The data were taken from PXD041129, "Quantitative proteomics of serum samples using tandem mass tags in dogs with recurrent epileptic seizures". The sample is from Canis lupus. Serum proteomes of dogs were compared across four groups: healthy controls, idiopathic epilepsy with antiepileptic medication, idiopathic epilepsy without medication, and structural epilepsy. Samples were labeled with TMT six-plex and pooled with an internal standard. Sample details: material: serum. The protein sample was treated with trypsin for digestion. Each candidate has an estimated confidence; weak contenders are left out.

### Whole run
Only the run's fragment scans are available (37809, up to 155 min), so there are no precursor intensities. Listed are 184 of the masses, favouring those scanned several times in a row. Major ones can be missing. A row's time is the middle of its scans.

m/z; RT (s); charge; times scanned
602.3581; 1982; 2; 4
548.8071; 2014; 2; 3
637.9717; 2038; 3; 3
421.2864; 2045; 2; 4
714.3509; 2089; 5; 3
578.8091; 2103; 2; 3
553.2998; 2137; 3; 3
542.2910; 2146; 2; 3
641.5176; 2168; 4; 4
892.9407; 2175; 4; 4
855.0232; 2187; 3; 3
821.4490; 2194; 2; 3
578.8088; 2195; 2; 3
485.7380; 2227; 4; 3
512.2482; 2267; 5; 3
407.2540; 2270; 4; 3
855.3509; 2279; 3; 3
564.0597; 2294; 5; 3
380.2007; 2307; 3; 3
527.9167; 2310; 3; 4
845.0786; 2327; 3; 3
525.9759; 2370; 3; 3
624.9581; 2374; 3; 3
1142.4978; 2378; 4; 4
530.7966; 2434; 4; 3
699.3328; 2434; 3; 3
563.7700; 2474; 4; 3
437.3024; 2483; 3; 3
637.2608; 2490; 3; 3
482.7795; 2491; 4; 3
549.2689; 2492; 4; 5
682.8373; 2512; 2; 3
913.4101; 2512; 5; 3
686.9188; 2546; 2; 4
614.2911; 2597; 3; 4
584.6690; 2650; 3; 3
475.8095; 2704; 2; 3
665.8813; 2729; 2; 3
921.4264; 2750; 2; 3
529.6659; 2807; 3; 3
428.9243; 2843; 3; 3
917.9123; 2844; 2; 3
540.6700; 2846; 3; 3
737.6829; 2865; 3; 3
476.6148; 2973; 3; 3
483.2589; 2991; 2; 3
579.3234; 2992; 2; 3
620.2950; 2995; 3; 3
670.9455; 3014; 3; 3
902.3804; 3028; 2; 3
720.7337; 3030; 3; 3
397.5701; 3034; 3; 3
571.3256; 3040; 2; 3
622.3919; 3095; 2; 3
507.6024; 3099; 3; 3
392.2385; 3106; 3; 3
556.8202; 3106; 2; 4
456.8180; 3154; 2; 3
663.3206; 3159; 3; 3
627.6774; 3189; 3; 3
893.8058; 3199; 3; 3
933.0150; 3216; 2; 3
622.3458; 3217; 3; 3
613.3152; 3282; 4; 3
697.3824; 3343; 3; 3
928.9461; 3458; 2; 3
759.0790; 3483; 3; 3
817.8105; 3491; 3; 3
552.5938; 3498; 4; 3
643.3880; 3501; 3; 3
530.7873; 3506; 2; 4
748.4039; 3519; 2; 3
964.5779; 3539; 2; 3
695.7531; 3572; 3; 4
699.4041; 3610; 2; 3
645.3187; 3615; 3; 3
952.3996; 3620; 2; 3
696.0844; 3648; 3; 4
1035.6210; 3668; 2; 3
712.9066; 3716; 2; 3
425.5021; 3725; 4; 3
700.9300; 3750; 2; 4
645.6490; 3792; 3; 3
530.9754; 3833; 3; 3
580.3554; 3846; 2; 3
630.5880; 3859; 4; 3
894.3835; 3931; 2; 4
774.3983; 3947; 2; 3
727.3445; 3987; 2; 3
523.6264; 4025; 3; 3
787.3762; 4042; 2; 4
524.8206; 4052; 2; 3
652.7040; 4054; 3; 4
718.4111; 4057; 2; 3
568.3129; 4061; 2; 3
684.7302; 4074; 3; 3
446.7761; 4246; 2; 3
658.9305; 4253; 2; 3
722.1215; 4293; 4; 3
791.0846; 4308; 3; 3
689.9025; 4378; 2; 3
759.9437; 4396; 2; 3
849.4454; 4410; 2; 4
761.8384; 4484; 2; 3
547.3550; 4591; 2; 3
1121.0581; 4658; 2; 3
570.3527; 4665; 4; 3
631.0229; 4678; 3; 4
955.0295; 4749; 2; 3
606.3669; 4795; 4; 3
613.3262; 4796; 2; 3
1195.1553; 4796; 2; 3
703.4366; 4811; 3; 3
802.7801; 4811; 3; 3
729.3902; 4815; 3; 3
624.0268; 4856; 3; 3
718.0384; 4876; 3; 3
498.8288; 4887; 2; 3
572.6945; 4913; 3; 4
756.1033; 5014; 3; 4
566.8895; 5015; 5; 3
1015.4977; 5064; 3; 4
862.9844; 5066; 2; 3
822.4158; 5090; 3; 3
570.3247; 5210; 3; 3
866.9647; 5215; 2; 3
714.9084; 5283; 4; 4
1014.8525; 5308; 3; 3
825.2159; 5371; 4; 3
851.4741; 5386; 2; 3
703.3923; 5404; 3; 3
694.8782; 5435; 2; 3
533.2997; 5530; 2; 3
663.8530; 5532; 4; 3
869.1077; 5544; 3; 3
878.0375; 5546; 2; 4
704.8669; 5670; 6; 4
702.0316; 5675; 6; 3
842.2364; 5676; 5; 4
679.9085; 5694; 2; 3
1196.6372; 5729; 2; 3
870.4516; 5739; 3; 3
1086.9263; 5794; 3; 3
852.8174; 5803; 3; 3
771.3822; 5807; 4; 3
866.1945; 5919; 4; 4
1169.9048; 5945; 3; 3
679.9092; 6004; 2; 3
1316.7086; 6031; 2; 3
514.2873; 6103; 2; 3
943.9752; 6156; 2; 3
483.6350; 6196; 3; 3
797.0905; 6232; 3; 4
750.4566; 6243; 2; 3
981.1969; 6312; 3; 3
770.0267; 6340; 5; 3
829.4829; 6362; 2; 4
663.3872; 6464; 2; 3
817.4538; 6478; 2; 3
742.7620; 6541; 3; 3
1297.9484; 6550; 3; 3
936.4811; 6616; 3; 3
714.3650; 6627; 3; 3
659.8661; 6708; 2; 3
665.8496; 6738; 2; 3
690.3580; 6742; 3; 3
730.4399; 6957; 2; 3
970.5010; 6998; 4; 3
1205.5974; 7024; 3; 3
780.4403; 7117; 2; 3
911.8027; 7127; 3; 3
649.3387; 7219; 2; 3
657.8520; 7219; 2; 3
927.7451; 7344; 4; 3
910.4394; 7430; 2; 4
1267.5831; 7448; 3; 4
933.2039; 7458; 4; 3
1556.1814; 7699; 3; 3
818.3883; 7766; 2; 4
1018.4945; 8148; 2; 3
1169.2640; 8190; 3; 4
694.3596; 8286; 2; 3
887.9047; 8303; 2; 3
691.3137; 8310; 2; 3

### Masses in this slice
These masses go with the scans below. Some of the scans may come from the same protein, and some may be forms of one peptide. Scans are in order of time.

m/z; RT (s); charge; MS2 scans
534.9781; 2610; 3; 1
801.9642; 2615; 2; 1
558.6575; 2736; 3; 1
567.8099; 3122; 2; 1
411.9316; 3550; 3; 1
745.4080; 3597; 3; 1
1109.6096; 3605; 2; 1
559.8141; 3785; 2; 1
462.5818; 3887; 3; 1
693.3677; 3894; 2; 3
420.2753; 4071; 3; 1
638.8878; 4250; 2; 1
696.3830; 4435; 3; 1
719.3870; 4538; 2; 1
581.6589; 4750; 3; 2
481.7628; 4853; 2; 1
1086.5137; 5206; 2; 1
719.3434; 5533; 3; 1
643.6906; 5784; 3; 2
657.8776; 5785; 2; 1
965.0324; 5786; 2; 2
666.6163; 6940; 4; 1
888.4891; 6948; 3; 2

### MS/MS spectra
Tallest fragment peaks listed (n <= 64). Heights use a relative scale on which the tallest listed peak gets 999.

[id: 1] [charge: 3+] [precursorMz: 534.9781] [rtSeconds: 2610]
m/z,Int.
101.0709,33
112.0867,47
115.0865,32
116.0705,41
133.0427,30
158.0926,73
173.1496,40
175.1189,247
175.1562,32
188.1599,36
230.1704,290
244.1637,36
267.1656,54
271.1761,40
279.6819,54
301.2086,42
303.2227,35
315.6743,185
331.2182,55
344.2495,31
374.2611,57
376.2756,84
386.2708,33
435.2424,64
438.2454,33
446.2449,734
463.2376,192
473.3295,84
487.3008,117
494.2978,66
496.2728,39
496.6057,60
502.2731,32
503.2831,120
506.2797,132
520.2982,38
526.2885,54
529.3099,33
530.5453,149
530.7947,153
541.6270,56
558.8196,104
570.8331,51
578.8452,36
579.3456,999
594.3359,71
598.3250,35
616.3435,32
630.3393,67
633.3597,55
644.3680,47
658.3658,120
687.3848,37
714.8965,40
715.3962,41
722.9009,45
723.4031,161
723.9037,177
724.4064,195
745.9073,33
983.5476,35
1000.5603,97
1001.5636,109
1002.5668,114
Peaks accounted for: {"y1 +R": 175.1189, "y4 +AQI": 487.3008, "y5 +E": 616.3435, "y8 2+ +PSK[TMT6plex]": 579.3456, "b1 +[TMT6plex]-T": 331.2182, "b2 +D": 446.2449, "b5 2+ +PSK[TMT6plex]": 494.2978, "b6 2+ +E": 558.8196, "b7 2+ +A": 594.3359, "b8 2+ +Q": 658.3658, "y1-NH3": 158.0926, "y2-NH3": 271.1761, "y5-H2O": 598.3250, "y8-NH3 2+": 570.8331, "a1": 303.2227, "immonium Q": 101.0709, "immonium R-NH3": 112.0867, "cleaved tag": 230.1704}
Candidate: [TMT6plex]-TDPSK[TMT6plex]EAQIR
Estimated probability: 0.99

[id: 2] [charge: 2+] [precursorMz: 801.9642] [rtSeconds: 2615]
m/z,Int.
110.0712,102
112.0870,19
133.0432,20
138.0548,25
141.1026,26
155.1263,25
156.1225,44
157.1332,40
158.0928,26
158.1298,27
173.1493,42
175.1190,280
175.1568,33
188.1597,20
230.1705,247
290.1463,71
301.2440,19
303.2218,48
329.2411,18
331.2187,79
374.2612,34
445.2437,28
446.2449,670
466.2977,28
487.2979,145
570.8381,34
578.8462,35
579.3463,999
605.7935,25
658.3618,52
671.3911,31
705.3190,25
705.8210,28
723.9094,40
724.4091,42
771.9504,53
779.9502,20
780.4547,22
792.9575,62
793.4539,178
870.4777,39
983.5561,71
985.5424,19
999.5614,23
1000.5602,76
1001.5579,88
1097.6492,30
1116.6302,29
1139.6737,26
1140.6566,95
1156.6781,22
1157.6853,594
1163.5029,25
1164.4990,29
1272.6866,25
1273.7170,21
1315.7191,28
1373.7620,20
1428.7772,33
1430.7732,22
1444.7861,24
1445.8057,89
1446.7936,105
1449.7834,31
The same neutral mass as scan 1, at another charge and at about the same time. Shared peaks include scan 1's b1, b2, b8 2+, y1, y4 and y8 2+.
Peaks accounted for: {"y1 +R": 175.1190, "y4 +AQI": 487.2979, "y8": 1157.6853, "y8 2+": 579.3463, "b1 +[TMT6plex]-T": 331.2187, "b2 +D": 446.2449, "b6": 1116.6302, "b8 +AQ": 1315.7191, "b8 2+": 658.3618, "y1-NH3": 158.0928, "y8-H2O": 1139.6737, "y8-NH3": 1140.6566, "y8-NH3 2+": 570.8381, "a1": 303.2218, "prec-H2O 2+": 792.9575, "prec-NH3 2+": 793.4539, "int(PSK[TMT6plex]E)": 671.3911, "immonium R-NH3": 112.0870, "cleaved tag": 230.1705}
Candidate: [TMT6plex]-TDPSK[TMT6plex]EAQIR
Estimated probability: 0.95

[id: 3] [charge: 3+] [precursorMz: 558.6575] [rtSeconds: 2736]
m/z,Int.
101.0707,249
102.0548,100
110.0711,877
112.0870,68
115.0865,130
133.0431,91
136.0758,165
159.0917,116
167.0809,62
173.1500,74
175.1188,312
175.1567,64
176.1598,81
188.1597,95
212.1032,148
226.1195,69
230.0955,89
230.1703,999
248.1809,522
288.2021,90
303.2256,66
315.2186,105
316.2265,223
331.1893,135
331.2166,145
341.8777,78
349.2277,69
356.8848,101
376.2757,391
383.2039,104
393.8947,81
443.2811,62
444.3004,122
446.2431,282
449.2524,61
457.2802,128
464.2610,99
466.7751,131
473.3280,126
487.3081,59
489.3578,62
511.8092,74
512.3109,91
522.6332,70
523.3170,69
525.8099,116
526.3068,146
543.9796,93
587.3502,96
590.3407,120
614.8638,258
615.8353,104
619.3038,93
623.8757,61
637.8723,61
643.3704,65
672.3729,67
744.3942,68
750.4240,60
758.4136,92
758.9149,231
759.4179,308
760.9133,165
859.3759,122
Peaks accounted for: {"y1 +R": 175.1188, "y8 2+": 614.8638, "y9 2+ +N[Deamidated]": 672.3729, "b1 +[TMT6plex]-T": 331.2166, "b2 +N[Deamidated]": 446.2431, "b4 2+ +K[TMT6plex]E": 466.7751, "b5 2+ +L": 523.3170, "b6 2+ +Q": 587.3502, "b7 2+ +T": 637.8723, "b9 2+ +PQ": 750.4240, "y3-NH3": 383.2039, "a1": 303.2256, "immonium Q": 101.0707, "immonium E": 102.0548, "immonium R-NH3": 112.0870, "cleaved tag": 230.1703}
Candidate: [TMT6plex]-TN[Deamidated]K[TMT6plex]ELQTPQR
Estimated probability: 0.99

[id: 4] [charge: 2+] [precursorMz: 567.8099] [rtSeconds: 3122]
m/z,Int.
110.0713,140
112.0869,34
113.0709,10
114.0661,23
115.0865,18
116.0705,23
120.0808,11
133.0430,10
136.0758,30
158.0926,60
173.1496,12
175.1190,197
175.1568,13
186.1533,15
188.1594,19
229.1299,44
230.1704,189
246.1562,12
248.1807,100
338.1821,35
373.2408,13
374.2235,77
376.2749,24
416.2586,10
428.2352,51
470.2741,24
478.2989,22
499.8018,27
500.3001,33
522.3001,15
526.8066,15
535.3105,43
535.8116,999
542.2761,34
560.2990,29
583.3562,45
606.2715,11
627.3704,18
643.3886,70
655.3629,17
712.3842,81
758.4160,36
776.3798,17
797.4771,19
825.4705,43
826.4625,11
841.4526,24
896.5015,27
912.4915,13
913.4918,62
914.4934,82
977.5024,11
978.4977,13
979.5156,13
Peaks accounted for: {"y1 +R": 175.1190, "y2 +A": 246.1562, "y4 +GL": 416.2586, "y6 +NL": 643.3886, "y7 +D": 758.4160, "b3 +[TMT6plex]-M[Oxidation]DN": 606.2715, "b5 +LG": 776.3798, "y1-NH3": 158.0926, "y2-NH3": 229.1299, "b2-CH4SO": 428.2352, "b3-CH4SO": 542.2761, "b4-CH4SO": 655.3629, "b5-CH4SO": 712.3842, "b6-CH4SO": 825.4705, "b7-CH4SO": 896.5015, "prec-CH4SO 2+": 535.8116, "immonium R-NH3": 112.0869, "cleaved tag": 230.1704}
Candidate: [TMT6plex]-M[Oxidation]DNLGLAR
Estimated probability: 0.99

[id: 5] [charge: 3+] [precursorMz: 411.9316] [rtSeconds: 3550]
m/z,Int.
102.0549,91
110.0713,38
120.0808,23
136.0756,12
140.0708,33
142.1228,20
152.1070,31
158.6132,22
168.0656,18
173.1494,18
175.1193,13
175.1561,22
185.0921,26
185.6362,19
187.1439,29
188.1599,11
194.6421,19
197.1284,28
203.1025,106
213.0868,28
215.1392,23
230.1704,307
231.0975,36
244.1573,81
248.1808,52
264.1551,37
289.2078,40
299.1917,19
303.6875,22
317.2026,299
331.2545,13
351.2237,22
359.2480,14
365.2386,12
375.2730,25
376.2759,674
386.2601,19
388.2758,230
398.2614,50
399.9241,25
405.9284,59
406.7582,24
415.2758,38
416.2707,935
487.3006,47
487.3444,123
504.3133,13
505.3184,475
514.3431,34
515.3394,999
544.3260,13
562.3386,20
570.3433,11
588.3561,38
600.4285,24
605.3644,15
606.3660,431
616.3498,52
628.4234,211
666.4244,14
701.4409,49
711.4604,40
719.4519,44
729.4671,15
Peaks accounted for: {"y1 +K[TMT6plex]": 376.2759, "y2 +E": 505.3184, "y3 +T": 606.3660, "y3 2+": 303.6875, "y4 +L": 719.4519, "b1 +[TMT6plex]-S": 317.2026, "b2 +V": 416.2707, "b3 +V": 515.3394, "b4 +L": 628.4234, "b5 +T": 729.4671, "y1-NH3": 359.2480, "y2-H2O 2+": 244.1573, "y3-H2O": 588.3561, "y4-H2O": 701.4409, "y4-H2O 2+": 351.2237, "b2-H2O": 398.2614, "b5-H2O": 711.4604, "a1": 289.2078, "a2": 388.2758, "a3": 487.3444, "a4": 600.4285, "prec-H2O 3+": 405.9284, "int(LT-CO)": 187.1439, "int(LT-H2O)": 197.1284, "int(TE-CO)": 203.1025, "int(TE-H2O)": 213.0868, "int(LT)": 215.1392, "int(TE)": 231.0975, "immonium E": 102.0549, "cleaved tag": 230.1704}
Candidate: [TMT6plex]-SVVLTEK[TMT6plex]
Estimated probability: 0.99

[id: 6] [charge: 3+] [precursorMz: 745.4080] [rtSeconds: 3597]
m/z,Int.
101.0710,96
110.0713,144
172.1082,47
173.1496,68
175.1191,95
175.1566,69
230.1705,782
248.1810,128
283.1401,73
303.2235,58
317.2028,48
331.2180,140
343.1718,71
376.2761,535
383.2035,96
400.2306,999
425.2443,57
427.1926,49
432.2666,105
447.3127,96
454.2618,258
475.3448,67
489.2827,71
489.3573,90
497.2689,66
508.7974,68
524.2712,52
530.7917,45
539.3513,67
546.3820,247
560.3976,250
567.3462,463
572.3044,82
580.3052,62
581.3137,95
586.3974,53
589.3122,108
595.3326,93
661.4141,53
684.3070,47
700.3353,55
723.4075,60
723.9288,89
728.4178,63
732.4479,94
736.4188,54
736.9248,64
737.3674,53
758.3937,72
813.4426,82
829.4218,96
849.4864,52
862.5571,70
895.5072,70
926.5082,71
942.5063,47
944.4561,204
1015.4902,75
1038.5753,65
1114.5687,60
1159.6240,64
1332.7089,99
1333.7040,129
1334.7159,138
Peaks accounted for: no ion series assigned
Candidate: not identified

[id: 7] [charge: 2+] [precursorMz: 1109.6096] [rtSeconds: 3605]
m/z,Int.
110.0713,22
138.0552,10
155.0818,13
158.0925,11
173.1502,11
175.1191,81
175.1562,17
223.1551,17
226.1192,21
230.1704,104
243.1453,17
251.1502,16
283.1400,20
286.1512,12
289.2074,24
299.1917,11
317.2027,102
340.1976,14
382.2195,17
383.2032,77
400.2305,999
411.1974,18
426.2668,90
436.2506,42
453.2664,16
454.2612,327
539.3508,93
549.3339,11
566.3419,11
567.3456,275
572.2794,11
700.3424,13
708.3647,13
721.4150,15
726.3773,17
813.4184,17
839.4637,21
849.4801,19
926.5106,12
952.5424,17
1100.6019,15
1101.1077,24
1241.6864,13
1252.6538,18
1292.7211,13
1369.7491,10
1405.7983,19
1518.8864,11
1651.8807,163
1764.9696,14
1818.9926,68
Peaks accounted for: {"y1 +R": 175.1191, "y4 +PGA": 400.2305, "y6 +GD": 572.2794, "y7 +Q": 700.3424, "y8 +I": 813.4184, "y9 +I": 926.5106, "y12 +TTL": 1241.6864, "y13 +Q": 1369.7491, "y16 +PGQ": 1651.8807, "y17 +L": 1764.9696, "b1 +[TMT6plex]-S": 317.2027, "b2 +H": 454.2612, "b3 +L": 567.3456, "b5 +PG": 721.4150, "b6 +Q": 849.4801, "b10": 1292.7211, "b11 +I": 1405.7983, "b12 +I": 1518.8864, "b15 +QGD": 1818.9926, "y1-NH3": 158.0925, "y3-NH3": 286.1512, "y4-H2O": 382.2195, "y4-NH3": 383.2032, "b2-H2O": 436.2506, "b3-H2O": 549.3339, "a1": 289.2074, "a2": 426.2668, "a3": 539.3508, "prec-H2O 2+": 1100.6019, "prec-NH3 2+": 1101.1077, "int(PG)": 155.0818, "int(HL-CO)": 223.1551, "int(PGA)": 226.1192, "int(HL)": 251.1502, "int(PGQ)": 283.1400, "int(PGQQ)": 411.1974, "immonium H": 110.0713, "cleaved tag": 230.1704}
Candidate: [TMT6plex]-SHLPGQQTTLIIQGDPGAR
Estimated probability: 0.99

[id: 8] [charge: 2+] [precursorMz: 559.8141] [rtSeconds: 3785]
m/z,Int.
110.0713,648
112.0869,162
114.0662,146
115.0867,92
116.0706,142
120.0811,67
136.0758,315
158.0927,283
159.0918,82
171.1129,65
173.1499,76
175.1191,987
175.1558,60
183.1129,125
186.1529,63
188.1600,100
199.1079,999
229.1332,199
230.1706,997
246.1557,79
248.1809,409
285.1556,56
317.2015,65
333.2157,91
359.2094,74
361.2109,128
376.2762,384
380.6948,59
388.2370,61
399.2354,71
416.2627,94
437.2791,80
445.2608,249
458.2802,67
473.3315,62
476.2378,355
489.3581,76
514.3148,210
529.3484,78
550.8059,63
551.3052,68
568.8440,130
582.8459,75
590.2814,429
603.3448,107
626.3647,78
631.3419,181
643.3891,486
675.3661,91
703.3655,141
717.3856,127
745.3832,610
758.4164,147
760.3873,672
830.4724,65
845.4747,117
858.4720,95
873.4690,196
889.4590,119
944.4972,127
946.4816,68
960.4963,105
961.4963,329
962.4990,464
Against scan 4, this peptide measures about 15.99 Da lighter. Shared peaks include that scan's y1, y2, y4, y6 and y7. Moved by the same mass: that scan's b3 to 590.2814, b5 to 760.3873.
Peaks accounted for: {"y1 +R": 175.1191, "y2 +A": 246.1557, "y4 +GL": 416.2627, "y5 +L": 529.3484, "y6 +N": 643.3891, "y7 +D": 758.4164, "b1 +[TMT6plex]-M": 361.2109, "b2 +D": 476.2378, "b3 +N": 590.2814, "b4 +L": 703.3655, "b5 +G": 760.3873, "b6 +L": 873.4690, "y1-NH3": 158.0927, "y4-NH3": 399.2354, "y6-NH3": 626.3647, "a1": 333.2157, "a4": 675.3661, "a6": 845.4747, "prec-H2O 2+": 550.8059, "prec-NH3 2+": 551.3052, "int(NLG)": 285.1556, "immonium R-NH3": 112.0869, "cleaved tag": 230.1706}
Candidate: [TMT6plex]-MDNLGLAR
Estimated probability: 0.99

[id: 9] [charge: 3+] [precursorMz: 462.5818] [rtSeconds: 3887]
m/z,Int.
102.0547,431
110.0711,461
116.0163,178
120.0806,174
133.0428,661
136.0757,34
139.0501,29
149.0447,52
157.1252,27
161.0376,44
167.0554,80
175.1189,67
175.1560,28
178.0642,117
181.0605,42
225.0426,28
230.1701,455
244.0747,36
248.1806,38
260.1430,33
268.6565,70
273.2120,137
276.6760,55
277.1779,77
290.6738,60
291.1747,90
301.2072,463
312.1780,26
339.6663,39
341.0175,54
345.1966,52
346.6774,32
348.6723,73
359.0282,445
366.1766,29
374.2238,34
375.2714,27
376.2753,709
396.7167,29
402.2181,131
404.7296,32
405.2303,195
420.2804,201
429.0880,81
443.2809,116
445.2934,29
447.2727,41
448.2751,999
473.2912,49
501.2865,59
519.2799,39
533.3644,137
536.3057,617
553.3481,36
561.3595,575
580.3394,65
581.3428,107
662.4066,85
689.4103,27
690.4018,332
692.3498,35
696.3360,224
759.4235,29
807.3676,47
Peaks accounted for: {"y1 +K[TMT6plex]": 376.2753, "y2 +C[Carbamidomethyl]": 536.3057, "y2 2+": 268.6565, "y3 +C[Carbamidomethyl]": 696.3360, "y3 2+": 348.6723, "b1 +[TMT6plex]-A": 301.2072, "b2 +F": 448.2751, "b3 +L": 561.3595, "b4 +E": 690.4018, "y2-NH3": 519.2799, "y2-NH3 2+": 260.1430, "y4-H2O": 807.3676, "a1": 273.2120, "a2": 420.2804, "a3": 533.3644, "a4": 662.4066, "immonium E": 102.0547, "immonium F": 120.0806, "immonium C(cam)": 133.0428, "cleaved tag": 230.1701}
Candidate: [TMT6plex]-AFLEC[Carbamidomethyl]C[Carbamidomethyl]K[TMT6plex]
Estimated probability: 0.99

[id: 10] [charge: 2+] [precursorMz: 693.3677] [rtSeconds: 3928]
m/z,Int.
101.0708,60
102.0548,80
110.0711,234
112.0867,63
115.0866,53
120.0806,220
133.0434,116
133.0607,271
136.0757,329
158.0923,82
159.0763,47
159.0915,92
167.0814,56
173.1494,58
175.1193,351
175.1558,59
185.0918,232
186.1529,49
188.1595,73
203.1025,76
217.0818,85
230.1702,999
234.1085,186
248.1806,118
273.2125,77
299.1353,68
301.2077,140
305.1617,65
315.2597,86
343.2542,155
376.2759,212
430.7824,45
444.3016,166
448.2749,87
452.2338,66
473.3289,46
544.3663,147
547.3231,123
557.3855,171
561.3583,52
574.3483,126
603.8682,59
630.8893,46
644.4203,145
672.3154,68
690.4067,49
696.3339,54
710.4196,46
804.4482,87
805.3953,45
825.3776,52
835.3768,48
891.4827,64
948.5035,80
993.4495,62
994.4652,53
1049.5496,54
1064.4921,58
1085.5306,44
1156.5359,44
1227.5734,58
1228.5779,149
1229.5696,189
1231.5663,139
Same neutral mass as scan 9, in a different charge state. Shared peaks include that scan's b1, b2, b3, b4, y1 and y3.
Peaks accounted for: {"y1 +K[TMT6plex]": 376.2759, "y3 +C[Carbamidomethyl]C[Carbamidomethyl]": 696.3339, "y4 +E": 825.3776, "y6 +FL": 1085.5306, "b1 +[TMT6plex]-A": 301.2077, "b2 +F": 448.2749, "b3 +L": 561.3583, "b4 +E": 690.4067, "a1": 273.2125, "immonium E": 102.0548, "immonium F": 120.0806, "immonium C(cam)": 133.0434, "cleaved tag": 230.1702}
Candidate: [TMT6plex]-AFLEC[Carbamidomethyl]C[Carbamidomethyl]K[TMT6plex]
Estimated probability: 0.90

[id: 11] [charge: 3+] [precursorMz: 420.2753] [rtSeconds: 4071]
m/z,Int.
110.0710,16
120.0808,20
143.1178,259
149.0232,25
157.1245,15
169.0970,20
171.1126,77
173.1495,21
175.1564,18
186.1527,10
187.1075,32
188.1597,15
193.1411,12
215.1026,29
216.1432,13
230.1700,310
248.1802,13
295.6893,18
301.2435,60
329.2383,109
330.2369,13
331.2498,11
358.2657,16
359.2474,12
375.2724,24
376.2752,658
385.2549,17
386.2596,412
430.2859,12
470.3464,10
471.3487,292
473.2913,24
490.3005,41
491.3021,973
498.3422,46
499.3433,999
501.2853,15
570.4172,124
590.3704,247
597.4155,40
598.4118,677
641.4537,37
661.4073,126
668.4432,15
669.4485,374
Peaks accounted for: {"y1 +K[TMT6plex]": 376.2752, "y2 +D": 491.3021, "y3 +V": 590.3704, "y3 2+": 295.6893, "y4 +A": 661.4073, "b1 +[TMT6plex]-V": 329.2383, "b2 +G": 386.2596, "b3 +L": 499.3433, "b4 +V": 598.4118, "b5 +A": 669.4485, "y1-NH3": 359.2474, "y2-H2O": 473.2913, "a1": 301.2435, "a2": 358.2657, "a3": 471.3487, "a4": 570.4172, "a5": 641.4537, "int(GL-CO)": 143.1178, "int(GL)": 171.1126, "int(VD-CO)": 187.1075, "int(VD)": 215.1026, "cleaved tag": 230.1700}
Candidate: [TMT6plex]-VGLVAVDK[TMT6plex]
Estimated probability: 0.99

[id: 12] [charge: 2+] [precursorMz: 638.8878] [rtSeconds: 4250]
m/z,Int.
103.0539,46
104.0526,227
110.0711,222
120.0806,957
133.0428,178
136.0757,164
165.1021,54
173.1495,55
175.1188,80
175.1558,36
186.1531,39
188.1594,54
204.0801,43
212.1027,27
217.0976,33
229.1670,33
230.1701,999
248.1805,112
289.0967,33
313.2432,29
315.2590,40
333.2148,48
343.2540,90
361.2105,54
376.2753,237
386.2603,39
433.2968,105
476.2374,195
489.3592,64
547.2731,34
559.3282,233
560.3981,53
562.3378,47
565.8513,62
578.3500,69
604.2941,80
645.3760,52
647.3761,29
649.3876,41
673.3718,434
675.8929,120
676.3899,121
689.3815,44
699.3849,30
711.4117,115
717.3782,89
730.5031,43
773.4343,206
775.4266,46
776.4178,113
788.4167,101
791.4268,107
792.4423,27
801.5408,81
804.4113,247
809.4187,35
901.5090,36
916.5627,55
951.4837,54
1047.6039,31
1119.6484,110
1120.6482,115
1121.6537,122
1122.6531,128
Peaks accounted for: {"y1 +K[TMT6plex]": 376.2753, "y2 +L": 489.3592, "y3 +A": 560.3981, "y5 +GL": 730.5031, "y6 +A": 801.5408, "y7 +D": 916.5627, "b1 +[TMT6plex]-M": 361.2105, "b2 +D": 476.2374, "b3 +A": 547.2731, "b4 +G": 604.2941, "b5 +L": 717.3782, "b6 +A": 788.4167, "b7 +L": 901.5090, "a1": 333.2148, "a5": 689.3815, "immonium M": 104.0526, "cleaved tag": 230.1701}
Candidate: [TMT6plex]-MDAGLALK[TMT6plex]
Estimated probability: 0.99

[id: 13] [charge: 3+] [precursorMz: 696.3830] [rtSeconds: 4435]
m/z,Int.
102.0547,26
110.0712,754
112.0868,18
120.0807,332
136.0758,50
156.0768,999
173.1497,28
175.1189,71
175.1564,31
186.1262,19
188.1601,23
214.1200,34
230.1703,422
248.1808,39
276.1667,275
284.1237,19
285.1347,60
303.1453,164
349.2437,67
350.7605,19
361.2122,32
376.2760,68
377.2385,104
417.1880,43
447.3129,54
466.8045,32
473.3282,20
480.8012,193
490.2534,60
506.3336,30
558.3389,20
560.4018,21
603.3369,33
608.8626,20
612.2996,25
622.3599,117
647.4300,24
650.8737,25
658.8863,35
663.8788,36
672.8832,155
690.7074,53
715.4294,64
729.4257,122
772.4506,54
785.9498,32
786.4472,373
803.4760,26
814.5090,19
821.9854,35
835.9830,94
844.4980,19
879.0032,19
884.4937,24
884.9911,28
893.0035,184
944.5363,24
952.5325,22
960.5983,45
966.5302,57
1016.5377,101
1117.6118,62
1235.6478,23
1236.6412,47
Peaks accounted for: {"y1 +H": 156.0768, "y2 +F": 303.1453, "y3 +N": 417.1880, "b1 +[TMT6plex]-M": 361.2122, "b2 +E": 490.2534, "b3 +L": 603.3369, "b4 +K[TMT6plex]": 960.5983, "b4 2+": 480.8012, "b7 2+ +PGE": 622.3599, "b8 2+ +T": 672.8832, "b9 2+ +L": 729.4257, "b10 2+ +N": 786.4472, "b11 2+ +V": 835.9830, "b12 2+ +N": 893.0035, "b13 2+ +F": 966.5302, "y2-H2O": 285.1347, "b8-H2O 2+": 663.8788, "b12-NH3 2+": 884.4937, "prec-NH3 3+": 690.7074, "int(NV)": 214.1200, "int(PGE)": 284.1237, "int(PGETLN)": 612.2996, "immonium E": 102.0547, "immonium H": 110.0712, "immonium F": 120.0807, "cleaved tag": 230.1703, "b12-NH3 2+ isotope": 884.9911}
Candidate: [TMT6plex]-MELK[TMT6plex]PGETLNVNFH
Estimated probability: 0.99

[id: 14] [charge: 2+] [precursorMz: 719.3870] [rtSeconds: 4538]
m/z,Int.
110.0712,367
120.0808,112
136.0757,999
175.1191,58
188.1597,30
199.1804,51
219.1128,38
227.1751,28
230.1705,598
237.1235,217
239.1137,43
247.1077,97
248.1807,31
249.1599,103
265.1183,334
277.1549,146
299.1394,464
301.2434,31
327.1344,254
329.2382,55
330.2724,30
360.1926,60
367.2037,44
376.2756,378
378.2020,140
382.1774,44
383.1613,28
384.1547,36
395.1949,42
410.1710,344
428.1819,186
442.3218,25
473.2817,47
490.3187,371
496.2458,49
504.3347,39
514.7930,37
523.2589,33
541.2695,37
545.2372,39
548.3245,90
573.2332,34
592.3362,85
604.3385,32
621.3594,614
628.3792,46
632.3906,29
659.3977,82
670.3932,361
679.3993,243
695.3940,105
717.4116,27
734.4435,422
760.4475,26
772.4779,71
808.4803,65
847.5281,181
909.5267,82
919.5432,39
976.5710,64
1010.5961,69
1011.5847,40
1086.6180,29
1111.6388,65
Peaks accounted for: {"y1 +K[TMT6plex]": 376.2756, "y2 +N": 490.3187, "y3 +M": 621.3594, "y4 +I": 734.4435, "y5 +L": 847.5281, "y6 +Y": 1010.5961, "y7 +T": 1111.6388, "b2 +YY": 327.1344, "b3 +T": 428.1819, "y3-NH3": 604.3385, "y4-NH3": 717.4116, "b3-H2O": 410.1710, "b4-H2O": 573.2332, "a2": 299.1394, "int(LI-CO)": 199.1804, "int(LI)": 227.1751, "int(YT-CO)": 237.1235, "int(YT-H2O)": 247.1077, "int(YL-CO)": 249.1599, "int(YT)": 265.1183, "int(YL)": 277.1549, "int(TYL-H2O)": 360.1926, "int(TYL)": 378.2020, "int(YTYL)": 541.2695, "immonium Y": 136.0757, "cleaved tag": 230.1705}
Candidate: YYTYLIMNK[TMT6plex]
Estimated probability: 0.99

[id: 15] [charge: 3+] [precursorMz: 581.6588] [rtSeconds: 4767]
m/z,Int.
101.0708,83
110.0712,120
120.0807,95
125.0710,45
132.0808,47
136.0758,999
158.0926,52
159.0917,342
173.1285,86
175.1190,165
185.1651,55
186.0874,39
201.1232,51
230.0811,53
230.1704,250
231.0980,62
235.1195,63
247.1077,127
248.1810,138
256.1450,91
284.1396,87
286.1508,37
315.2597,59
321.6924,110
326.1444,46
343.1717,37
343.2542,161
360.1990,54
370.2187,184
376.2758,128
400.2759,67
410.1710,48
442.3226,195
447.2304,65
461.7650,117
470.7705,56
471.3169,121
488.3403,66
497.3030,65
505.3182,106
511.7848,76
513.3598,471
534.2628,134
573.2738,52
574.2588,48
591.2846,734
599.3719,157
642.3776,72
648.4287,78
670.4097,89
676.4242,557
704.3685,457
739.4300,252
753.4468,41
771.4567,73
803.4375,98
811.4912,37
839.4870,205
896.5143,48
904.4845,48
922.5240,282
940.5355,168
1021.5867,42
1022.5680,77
Peaks accounted for: {"y1 +R": 175.1190, "y3 +GQ": 360.1990, "y4 +S": 447.2304, "y5 +S": 534.2628, "y6 +G": 591.2846, "y7 +I": 704.3685, "y8 +V": 803.4375, "y9 +T": 904.4845, "b1 +[TMT6plex]-L": 343.2542, "b2 +V": 442.3226, "b3 +A": 513.3598, "b4 +Y": 676.4242, "b5 +Y": 839.4870, "b6 +T": 940.5355, "y1-NH3": 158.0926, "y2-NH3": 286.1508, "y3-NH3": 343.1717, "y6-H2O": 573.2738, "y6-NH3": 574.2588, "b6-H2O": 922.5240, "b7-H2O": 1021.5867, "a1": 315.2597, "a4": 648.4287, "a5": 811.4912, "int(TV-CO)": 173.1285, "int(GQ)": 186.0874, "int(TV)": 201.1232, "immonium Q": 101.0708, "immonium Y": 136.0758, "cleaved tag": 230.1704}
Candidate: [TMT6plex]-LVAYYTVIGSSGQR
Estimated probability: 0.99

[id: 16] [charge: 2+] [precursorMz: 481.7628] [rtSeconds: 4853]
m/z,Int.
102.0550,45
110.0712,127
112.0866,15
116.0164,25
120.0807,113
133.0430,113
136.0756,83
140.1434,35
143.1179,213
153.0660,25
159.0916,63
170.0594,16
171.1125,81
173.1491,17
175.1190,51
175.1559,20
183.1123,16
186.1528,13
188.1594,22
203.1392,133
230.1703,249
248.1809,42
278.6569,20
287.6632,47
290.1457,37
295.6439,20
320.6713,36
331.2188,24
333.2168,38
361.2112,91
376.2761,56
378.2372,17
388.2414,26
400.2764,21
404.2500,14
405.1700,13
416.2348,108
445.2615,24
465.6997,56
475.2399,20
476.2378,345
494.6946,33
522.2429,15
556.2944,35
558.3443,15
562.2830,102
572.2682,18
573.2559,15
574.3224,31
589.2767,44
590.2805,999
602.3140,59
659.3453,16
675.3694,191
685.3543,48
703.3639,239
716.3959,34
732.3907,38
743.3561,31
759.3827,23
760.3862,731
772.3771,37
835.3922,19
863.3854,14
Against scan 8, this peptide measures about 156.10 Da lighter. The peaks in common include scan 8's b1, b2, b3, b4 and b5. Moved by the same mass: scan 8's y7 to 602.3140 (y6 here).
Peaks accounted for: {"y2 +LA": 203.1392, "y6": 602.3140, "b1 +[TMT6plex]-M": 361.2112, "b2 +D": 476.2378, "b3 +N": 590.2805, "b4 +L": 703.3639, "b5 +G": 760.3862, "b3-H2O": 572.2682, "b3-NH3": 573.2559, "b4-H2O": 685.3543, "b5-NH3": 743.3561, "a1": 333.2168, "a3": 562.2830, "a4": 675.3694, "a5": 732.3907, "int(LG-CO)": 143.1179, "int(LG)": 171.1125, "cleaved tag": 230.1703}
Candidate: [TMT6plex]-MDNLGLA
Estimated probability: 0.90

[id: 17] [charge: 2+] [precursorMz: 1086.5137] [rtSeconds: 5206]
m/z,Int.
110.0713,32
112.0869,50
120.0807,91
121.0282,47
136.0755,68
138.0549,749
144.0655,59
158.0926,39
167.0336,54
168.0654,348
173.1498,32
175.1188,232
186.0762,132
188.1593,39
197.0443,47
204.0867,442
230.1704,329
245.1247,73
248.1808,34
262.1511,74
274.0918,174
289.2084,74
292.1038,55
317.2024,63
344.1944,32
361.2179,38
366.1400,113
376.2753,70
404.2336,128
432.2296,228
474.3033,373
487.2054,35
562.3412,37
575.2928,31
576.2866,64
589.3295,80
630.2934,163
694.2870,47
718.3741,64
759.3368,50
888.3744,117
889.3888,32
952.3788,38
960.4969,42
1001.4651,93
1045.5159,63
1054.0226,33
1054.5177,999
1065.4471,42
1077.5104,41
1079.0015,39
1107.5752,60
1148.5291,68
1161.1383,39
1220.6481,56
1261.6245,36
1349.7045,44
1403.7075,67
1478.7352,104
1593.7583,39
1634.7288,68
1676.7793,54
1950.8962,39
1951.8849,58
Peaks accounted for: {"y1 +R": 175.1188, "y2 +S": 262.1511, "y3 +V": 361.2179, "y4 +I": 474.3033, "y5 +D": 589.3295, "y6 +E": 718.3741, "y8 +LE": 960.4969, "y9 +F": 1107.5752, "y10 +L": 1220.6481, "y11 +E": 1349.7045, "y12 +E": 1478.7352, "y13 +D": 1593.7583, "b1 +[TMT6plex]-S": 317.2024, "b2 +D": 432.2296, "b4 +M[Oxidation]D": 694.2870, "b6 +EE": 952.3788, "b7 +L": 1065.4471, "y1-NH3": 158.0926, "y2-NH3": 245.1247, "y3-NH3": 344.1944, "b4-CH4SO": 630.2934, "b5-CH4SO": 759.3368, "b6-CH4SO": 888.3744, "b7-CH4SO": 1001.4651, "b8-CH4SO": 1148.5291, "b12-CH4SO": 1634.7288, "a1": 289.2084, "a2": 404.2336, "prec-CH4SO 2+": 1054.5177, "prec-H2O 2+": 1077.5104, "int(DEEL)": 487.2054, "immonium R-NH3": 112.0869, "immonium F": 120.0807, "cleaved tag": 230.1704}
Candidate: [TMT6plex]-SDM[Oxidation]DEELFLEEDIVSR
Estimated probability: 0.99

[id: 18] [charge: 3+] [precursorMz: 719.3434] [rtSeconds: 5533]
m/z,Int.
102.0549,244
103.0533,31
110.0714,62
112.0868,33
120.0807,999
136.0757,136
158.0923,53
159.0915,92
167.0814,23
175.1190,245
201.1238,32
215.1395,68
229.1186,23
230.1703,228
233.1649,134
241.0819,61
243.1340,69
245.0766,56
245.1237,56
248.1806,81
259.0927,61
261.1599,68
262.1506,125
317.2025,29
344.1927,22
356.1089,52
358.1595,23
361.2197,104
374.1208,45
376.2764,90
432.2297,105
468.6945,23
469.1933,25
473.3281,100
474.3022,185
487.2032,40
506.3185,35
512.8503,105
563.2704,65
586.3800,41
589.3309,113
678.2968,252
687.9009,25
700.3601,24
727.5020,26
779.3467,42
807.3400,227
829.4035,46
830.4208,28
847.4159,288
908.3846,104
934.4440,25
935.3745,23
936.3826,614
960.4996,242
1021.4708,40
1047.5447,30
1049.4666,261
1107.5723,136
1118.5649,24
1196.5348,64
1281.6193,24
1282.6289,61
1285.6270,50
Against scan 17, this peptide measures about 16.00 Da lighter. Recurring here: that scan's b2, y1, y2, y3, y4, y5, y8 and y9. Shifted by that mass: scan 17's b4 to 678.2968, b6 to 936.3826, b7 to 1049.4666.
Peaks accounted for: {"y1 +R": 175.1190, "y2 +S": 262.1506, "y3 +V": 361.2197, "y4 +I": 474.3022, "y5 +D": 589.3309, "y7 +EE": 847.4159, "y8 +L": 960.4996, "y9 +F": 1107.5723, "b1 +[TMT6plex]-S": 317.2025, "b2 +D": 432.2297, "b3 +M": 563.2704, "b4 +D": 678.2968, "b5 +E": 807.3400, "b6 +E": 936.3826, "b7 +L": 1049.4666, "b8 +F": 1196.5348, "y1-NH3": 158.0923, "y2-NH3": 245.1237, "y3-NH3": 344.1927, "y6-H2O": 700.3601, "y7-H2O": 829.4035, "a5": 779.3467, "a6": 908.3846, "a7": 1021.4708, "int(DI-CO)": 201.1238, "int(EL-CO)": 215.1395, "int(DI)": 229.1186, "int(LF-CO)": 233.1649, "int(EE-H2O)": 241.0819, "int(EL)": 243.1340, "int(DE)": 245.0766, "int(EE)": 259.0927, "int(LF)": 261.1599, "int(DEE-H2O)": 356.1089, "int(EDI)": 358.1595, "int(DEE)": 374.1208, "int(DEEL)": 487.2032, "immonium E": 102.0549, "immonium R-NH3": 112.0868, "immonium F": 120.0807, "cleaved tag": 230.1703}
Candidate: [TMT6plex]-SDMDEELFLEEDIVSR
Estimated probability: 0.90

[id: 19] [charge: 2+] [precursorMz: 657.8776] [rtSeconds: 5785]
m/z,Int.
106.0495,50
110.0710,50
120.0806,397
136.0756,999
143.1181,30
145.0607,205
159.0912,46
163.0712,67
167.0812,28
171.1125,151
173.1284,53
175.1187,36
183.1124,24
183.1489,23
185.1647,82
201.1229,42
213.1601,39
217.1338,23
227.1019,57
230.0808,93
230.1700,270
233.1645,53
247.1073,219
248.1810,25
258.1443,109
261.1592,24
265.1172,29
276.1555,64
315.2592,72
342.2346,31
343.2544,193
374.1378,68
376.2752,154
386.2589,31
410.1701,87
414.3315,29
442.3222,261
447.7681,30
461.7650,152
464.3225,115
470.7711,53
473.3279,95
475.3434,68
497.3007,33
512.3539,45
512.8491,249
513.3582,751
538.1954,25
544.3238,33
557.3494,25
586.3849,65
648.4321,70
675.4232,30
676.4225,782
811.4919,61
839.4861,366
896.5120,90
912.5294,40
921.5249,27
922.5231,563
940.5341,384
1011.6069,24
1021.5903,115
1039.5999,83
Compared with scan 15, this peptide measures about 428.21 Da lighter. The peaks in common include that scan's b1, b2, b3, b4, b5 and b6. Shifted by that mass: that scan's y5 to 106.0495 (y1 here), y6 to 163.0712 (y2 here), y7 to 276.1555 (y3 here).
Peaks accounted for: {"y1 +S": 106.0495, "y2 +G": 163.0712, "y3 +I": 276.1555, "b1 +[TMT6plex]-L": 343.2544, "b2 +V": 442.3222, "b3 +A": 513.3582, "b4 +Y": 676.4225, "b5 +Y": 839.4861, "b6 +T": 940.5341, "b7 +V": 1039.5999, "y2-H2O": 145.0607, "y3-H2O": 258.1443, "b6-H2O": 922.5231, "b7-H2O": 1021.5903, "a1": 315.2592, "a2": 414.3315, "a4": 648.4321, "a5": 811.4919, "a7": 1011.6069, "int(VA-CO)": 143.1181, "int(VA)": 171.1125, "int(TV-CO)": 173.1284, "int(TV-H2O)": 183.1124, "int(VI-CO)": 185.1647, "int(TV)": 201.1229, "int(VI)": 213.1601, "int(YT-H2O)": 247.1073, "int(YT)": 265.1172, "immonium Y": 136.0756, "cleaved tag": 230.1700}
Candidate: [TMT6plex]-LVAYYTVIGS
Estimated probability: 0.99

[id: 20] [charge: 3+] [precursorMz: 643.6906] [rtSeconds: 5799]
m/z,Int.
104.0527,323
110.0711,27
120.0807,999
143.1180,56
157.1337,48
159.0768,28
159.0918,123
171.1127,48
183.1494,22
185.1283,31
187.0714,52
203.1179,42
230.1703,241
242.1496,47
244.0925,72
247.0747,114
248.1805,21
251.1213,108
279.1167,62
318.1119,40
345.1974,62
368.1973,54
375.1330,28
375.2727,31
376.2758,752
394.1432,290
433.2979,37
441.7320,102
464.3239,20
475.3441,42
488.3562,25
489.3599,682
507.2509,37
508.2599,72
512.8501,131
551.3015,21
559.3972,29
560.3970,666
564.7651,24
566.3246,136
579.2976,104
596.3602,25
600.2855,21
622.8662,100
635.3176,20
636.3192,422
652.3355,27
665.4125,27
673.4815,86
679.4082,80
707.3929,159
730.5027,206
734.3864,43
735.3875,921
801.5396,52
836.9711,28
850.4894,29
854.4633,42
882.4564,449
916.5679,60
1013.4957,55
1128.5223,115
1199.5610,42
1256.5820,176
Compared with scan 12, the neutral mass is about 652.29 Da heavier. The peaks in common include that scan's y1, y2, y3, y5, y6 and y7. Moved by the same mass: that scan's b1 to 1013.4957 (b7 here), b2 to 1128.5223 (b8 here), b3 to 1199.5610 (b9 here), b4 to 1256.5820 (b10 here).
Peaks accounted for: {"y1 +K[TMT6plex]": 376.2758, "y2 +L": 489.3599, "y3 +A": 560.3970, "y4 +L": 673.4815, "y5 +G": 730.5027, "y6 +A": 801.5396, "y7 +D": 916.5679, "b1 +[TMT6plex]-D": 345.1974, "b2 +Y": 508.2599, "b3 +A": 579.2976, "b4 +G": 636.3192, "b5 +V": 735.3875, "b6 +F": 882.4564, "b7 +M": 1013.4957, "b8 +D": 1128.5223, "b9 +A": 1199.5610, "b10 +G": 1256.5820, "a3": 551.3015, "a5": 707.3929, "a6": 854.4633, "int(GL-CO)": 143.1180, "int(LA-CO)": 157.1337, "int(DA-CO)": 159.0768, "int(GL)": 171.1127, "int(LA)": 185.1283, "int(DA)": 187.0714, "int(AGL)": 242.1496, "int(DAG)": 244.0925, "int(MD)": 247.0747, "int(FM-CO)": 251.1213, "int(FM)": 279.1167, "int(MDA)": 318.1119, "int(MDAG)": 375.1330, "int(FMD)": 394.1432, "immonium M": 104.0527, "immonium F": 120.0807, "cleaved tag": 230.1703}
Candidate: [TMT6plex]-DYAGVFMDAGLALK[TMT6plex]
Estimated probability: 0.99

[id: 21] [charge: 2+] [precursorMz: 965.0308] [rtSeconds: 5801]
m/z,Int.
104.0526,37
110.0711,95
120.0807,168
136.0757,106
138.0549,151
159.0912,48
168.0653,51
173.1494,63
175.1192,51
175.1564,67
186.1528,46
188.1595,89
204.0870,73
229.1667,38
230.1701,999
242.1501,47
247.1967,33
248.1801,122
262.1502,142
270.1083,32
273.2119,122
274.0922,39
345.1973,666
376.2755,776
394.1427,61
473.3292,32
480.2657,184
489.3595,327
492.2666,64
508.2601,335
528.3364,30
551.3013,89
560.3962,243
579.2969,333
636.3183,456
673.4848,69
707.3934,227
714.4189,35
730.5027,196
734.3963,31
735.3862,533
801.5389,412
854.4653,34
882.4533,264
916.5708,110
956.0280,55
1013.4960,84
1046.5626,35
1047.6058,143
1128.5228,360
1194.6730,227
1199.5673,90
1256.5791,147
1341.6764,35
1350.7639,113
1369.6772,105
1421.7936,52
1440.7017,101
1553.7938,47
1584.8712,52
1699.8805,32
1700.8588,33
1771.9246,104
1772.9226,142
Same neutral mass as scan 20, at another charge and at about the same time. Shared peaks include that scan's b10, y1, y2, y3, y4, y5, y6 and y7.
Peaks accounted for: {"y1 +K[TMT6plex]": 376.2755, "y2 +L": 489.3595, "y3 +A": 560.3962, "y4 +L": 673.4848, "y5 +G": 730.5027, "y6 +A": 801.5389, "y7 +D": 916.5708, "y8 +M": 1047.6058, "y9 +F": 1194.6730, "y11 +GV": 1350.7639, "y12 +A": 1421.7936, "y13 +Y": 1584.8712, "b1 +[TMT6plex]-D": 345.1973, "b2 +Y": 508.2601, "b3 +A": 579.2969, "b4 +G": 636.3183, "b5 +V": 735.3862, "b6 +F": 882.4533, "b7 +M": 1013.4960, "b8 +D": 1128.5228, "b9 +A": 1199.5673, "b10 +G": 1256.5791, "b11 +L": 1369.6772, "b12 +A": 1440.7017, "b13 +L": 1553.7938, "a2": 480.2657, "a3": 551.3013, "a5": 707.3934, "a6": 854.4653, "a11": 1341.6764, "prec-H2O 2+": 956.0280, "int(AGL)": 242.1501, "int(FMD)": 394.1427, "immonium M": 104.0526, "immonium F": 120.0807, "immonium Y": 136.0757, "cleaved tag": 230.1701}
Candidate: [TMT6plex]-DYAGVFMDAGLALK[TMT6plex]
Estimated probability: 0.99

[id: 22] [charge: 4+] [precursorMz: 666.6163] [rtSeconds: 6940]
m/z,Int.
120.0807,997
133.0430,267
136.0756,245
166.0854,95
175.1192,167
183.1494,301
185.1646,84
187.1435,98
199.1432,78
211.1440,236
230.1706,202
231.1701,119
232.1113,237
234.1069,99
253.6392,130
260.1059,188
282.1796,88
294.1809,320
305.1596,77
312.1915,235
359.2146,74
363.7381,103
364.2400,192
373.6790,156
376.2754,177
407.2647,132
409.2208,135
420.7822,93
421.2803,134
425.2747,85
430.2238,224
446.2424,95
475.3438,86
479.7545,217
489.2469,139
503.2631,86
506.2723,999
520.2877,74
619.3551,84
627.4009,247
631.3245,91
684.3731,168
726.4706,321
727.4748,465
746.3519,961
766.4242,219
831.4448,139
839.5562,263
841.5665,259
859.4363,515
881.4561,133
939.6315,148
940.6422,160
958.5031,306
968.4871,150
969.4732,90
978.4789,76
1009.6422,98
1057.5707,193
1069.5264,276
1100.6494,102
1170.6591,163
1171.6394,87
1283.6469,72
Peaks accounted for: {"y1 +R": 175.1192, "y3 +SF": 409.2208, "y4 +P": 506.2723, "y4 2+": 253.6392, "y5 +I": 619.3551, "y6 +F": 766.4242, "y7 +D": 881.4561, "y8 +S": 968.4871, "y9 +T": 1069.5264, "y11 +TI": 1283.6469, "b1 +[TMT6plex]-E": 359.2146, "b2 +S": 446.2424, "b3 +G": 503.2631, "b4 +Q": 631.3245, "b5 +D": 746.3519, "b6 +L": 859.4363, "b7 +V": 958.5031, "b8 +V": 1057.5707, "b9 +L": 1170.6591, "y2-NH3": 305.1596, "y4-NH3": 489.2469, "a6": 831.4448, "int(LP-CO)": 183.1494, "int(VV)": 199.1432, "int(LP)": 211.1440, "int(PLT-H2O)": 294.1809, "int(PLT)": 312.1915, "int(LPLT)": 425.2747, "immonium F": 120.0807, "cleaved tag": 230.1706}
Candidate: [TMT6plex]-ESGQDLVVLPLTITSDFIPSFR
Estimated probability: 0.99

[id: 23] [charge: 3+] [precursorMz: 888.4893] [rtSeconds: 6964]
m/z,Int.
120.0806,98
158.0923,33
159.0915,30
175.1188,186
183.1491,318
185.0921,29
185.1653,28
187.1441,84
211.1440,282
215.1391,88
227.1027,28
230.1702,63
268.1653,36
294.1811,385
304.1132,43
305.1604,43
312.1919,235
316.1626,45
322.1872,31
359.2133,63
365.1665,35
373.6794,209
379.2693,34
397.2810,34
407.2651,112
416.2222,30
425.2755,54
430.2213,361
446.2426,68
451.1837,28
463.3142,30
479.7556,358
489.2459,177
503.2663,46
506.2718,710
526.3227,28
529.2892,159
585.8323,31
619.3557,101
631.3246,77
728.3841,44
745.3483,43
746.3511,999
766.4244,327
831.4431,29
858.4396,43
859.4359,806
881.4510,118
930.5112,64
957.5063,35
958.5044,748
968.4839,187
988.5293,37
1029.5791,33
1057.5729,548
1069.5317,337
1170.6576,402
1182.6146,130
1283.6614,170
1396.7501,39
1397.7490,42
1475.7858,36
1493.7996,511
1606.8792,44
The same neutral mass as scan 22, in a different charge state and at about the same time. Shared peaks include that scan's y1, y4, y5, y6, y7, y8, y9 and y11.
Peaks accounted for: {"y1 +R": 175.1188, "y2 +F": 322.1872, "y4 +PS": 506.2718, "y5 +I": 619.3557, "y6 +F": 766.4244, "y7 +D": 881.4510, "y8 +S": 968.4839, "y9 +T": 1069.5317, "y10 +I": 1182.6146, "y11 +T": 1283.6614, "y12 +L": 1396.7501, "y13 +P": 1493.7996, "y14 +L": 1606.8792, "b1 +[TMT6plex]-E": 359.2133, "b2 +S": 446.2426, "b3 +G": 503.2663, "b4 +Q": 631.3246, "b5 +D": 746.3511, "b6 +L": 859.4359, "b7 +V": 958.5044, "b8 +V": 1057.5729, "b9 +L": 1170.6576, "y1-NH3": 158.0923, "y2-NH3": 305.1604, "y4-NH3": 489.2459, "y13-H2O": 1475.7858, "a6": 831.4431, "a7": 930.5112, "a8": 1029.5791, "int(LP-CO)": 183.1491, "int(PS)": 185.0921, "int(LT-CO)": 187.1441, "int(LP)": 211.1440, "int(LT)": 215.1391, "int(PLT-H2O)": 294.1811, "int(TSD)": 304.1132, "int(PLT)": 312.1919, "int(LPLT)": 425.2755, "int(TSDF)": 451.1837, "int(PLTIT)": 526.3227, "immonium F": 120.0806, "cleaved tag": 230.1702, "y12 isotope": 1397.7490}
Candidate: [TMT6plex]-ESGQDLVVLPLTITSDFIPSFR
Estimated probability: 0.99

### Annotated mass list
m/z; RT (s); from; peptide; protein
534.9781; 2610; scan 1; [TMT6plex]-TDPSK[TMT6plex]EAQIR; Complement C3 (A0A8C0NYP3)
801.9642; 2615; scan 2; [TMT6plex]-TDPSK[TMT6plex]EAQIR; Complement C3 (A0A8C0NYP3)
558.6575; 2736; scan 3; [TMT6plex]-TN[Deamidated]K[TMT6plex]ELQTPQR; Complement C3 (A0A8C0NYP3)
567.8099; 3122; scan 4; [TMT6plex]-M[Oxidation]DNLGLAR; Complement C3 (A0A8C0NYP3)
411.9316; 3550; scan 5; [TMT6plex]-SVVLTEK[TMT6plex]; Complement C3 (A0A8C0NYP3)
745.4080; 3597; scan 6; unassigned; -
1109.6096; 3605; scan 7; [TMT6plex]-SHLPGQQTTLIIQGDPGAR; Complement C3 (A0A8C0NYP3)
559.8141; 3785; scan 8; [TMT6plex]-MDNLGLAR; Complement C3 (A0A8C0NYP3)
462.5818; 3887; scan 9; [TMT6plex]-AFLEC[Carbamidomethyl]C[Carbamidomethyl]K[TMT6plex]; Complement C3 (A0A8C0NYP3)
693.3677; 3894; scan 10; [TMT6plex]-AFLEC[Carbamidomethyl]C[Carbamidomethyl]K[TMT6plex]; Complement C3 (A0A8C0NYP3)
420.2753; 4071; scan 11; [TMT6plex]-VGLVAVDK[TMT6plex]; Complement C3 (A0A8C0NYP3)
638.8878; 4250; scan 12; [TMT6plex]-MDAGLALK[TMT6plex]; Complement C3 (A0A8C0NYP3)
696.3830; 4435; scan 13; [TMT6plex]-MELK[TMT6plex]PGETLNVNFH; Complement C3 (A0A8C0NYP3)
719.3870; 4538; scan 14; YYTYLIMNK[TMT6plex]; Complement C3 (A0A8C0NYP3)
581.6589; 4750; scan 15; [TMT6plex]-LVAYYTVIGSSGQR; Complement C3 (A0A8C0NYP3)
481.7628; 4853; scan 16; [TMT6plex]-MDNLGLA; Complement C3 (A0A8C0NYP3)
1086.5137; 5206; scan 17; [TMT6plex]-SDM[Oxidation]DEELFLEEDIVSR; Complement C3 (A0A8C0NYP3)
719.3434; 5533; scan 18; [TMT6plex]-SDMDEELFLEEDIVSR; Complement C3 (A0A8C0NYP3)
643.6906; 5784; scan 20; [TMT6plex]-DYAGVFMDAGLALK[TMT6plex]; Complement C3 (A0A8C0NYP3)
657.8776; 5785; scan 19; [TMT6plex]-LVAYYTVIGS; Complement C3 (A0A8C0NYP3)
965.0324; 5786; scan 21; [TMT6plex]-DYAGVFMDAGLALK[TMT6plex]; Complement C3 (A0A8C0NYP3)
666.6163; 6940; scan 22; [TMT6plex]-ESGQDLVVLPLTITSDFIPSFR; Complement C3 (A0A8C0NYP3)
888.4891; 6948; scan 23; [TMT6plex]-ESGQDLVVLPLTITSDFIPSFR; Complement C3 (A0A8C0NYP3)

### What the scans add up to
- Scans 1, 2, 3, 4, 5, 7, 8, 9, 10, 11, 12, 13, 14, 15, 16, 17, 18, 19, 20, 21, 22 and 23: 16 peptides of Complement C3 (C3, A0A8C0NYP3). These scans cover residues 511-524, 527-545, 557-592, 622-648, 682-705, 720-726, 773-779 and 791-814 of its 1713 residues.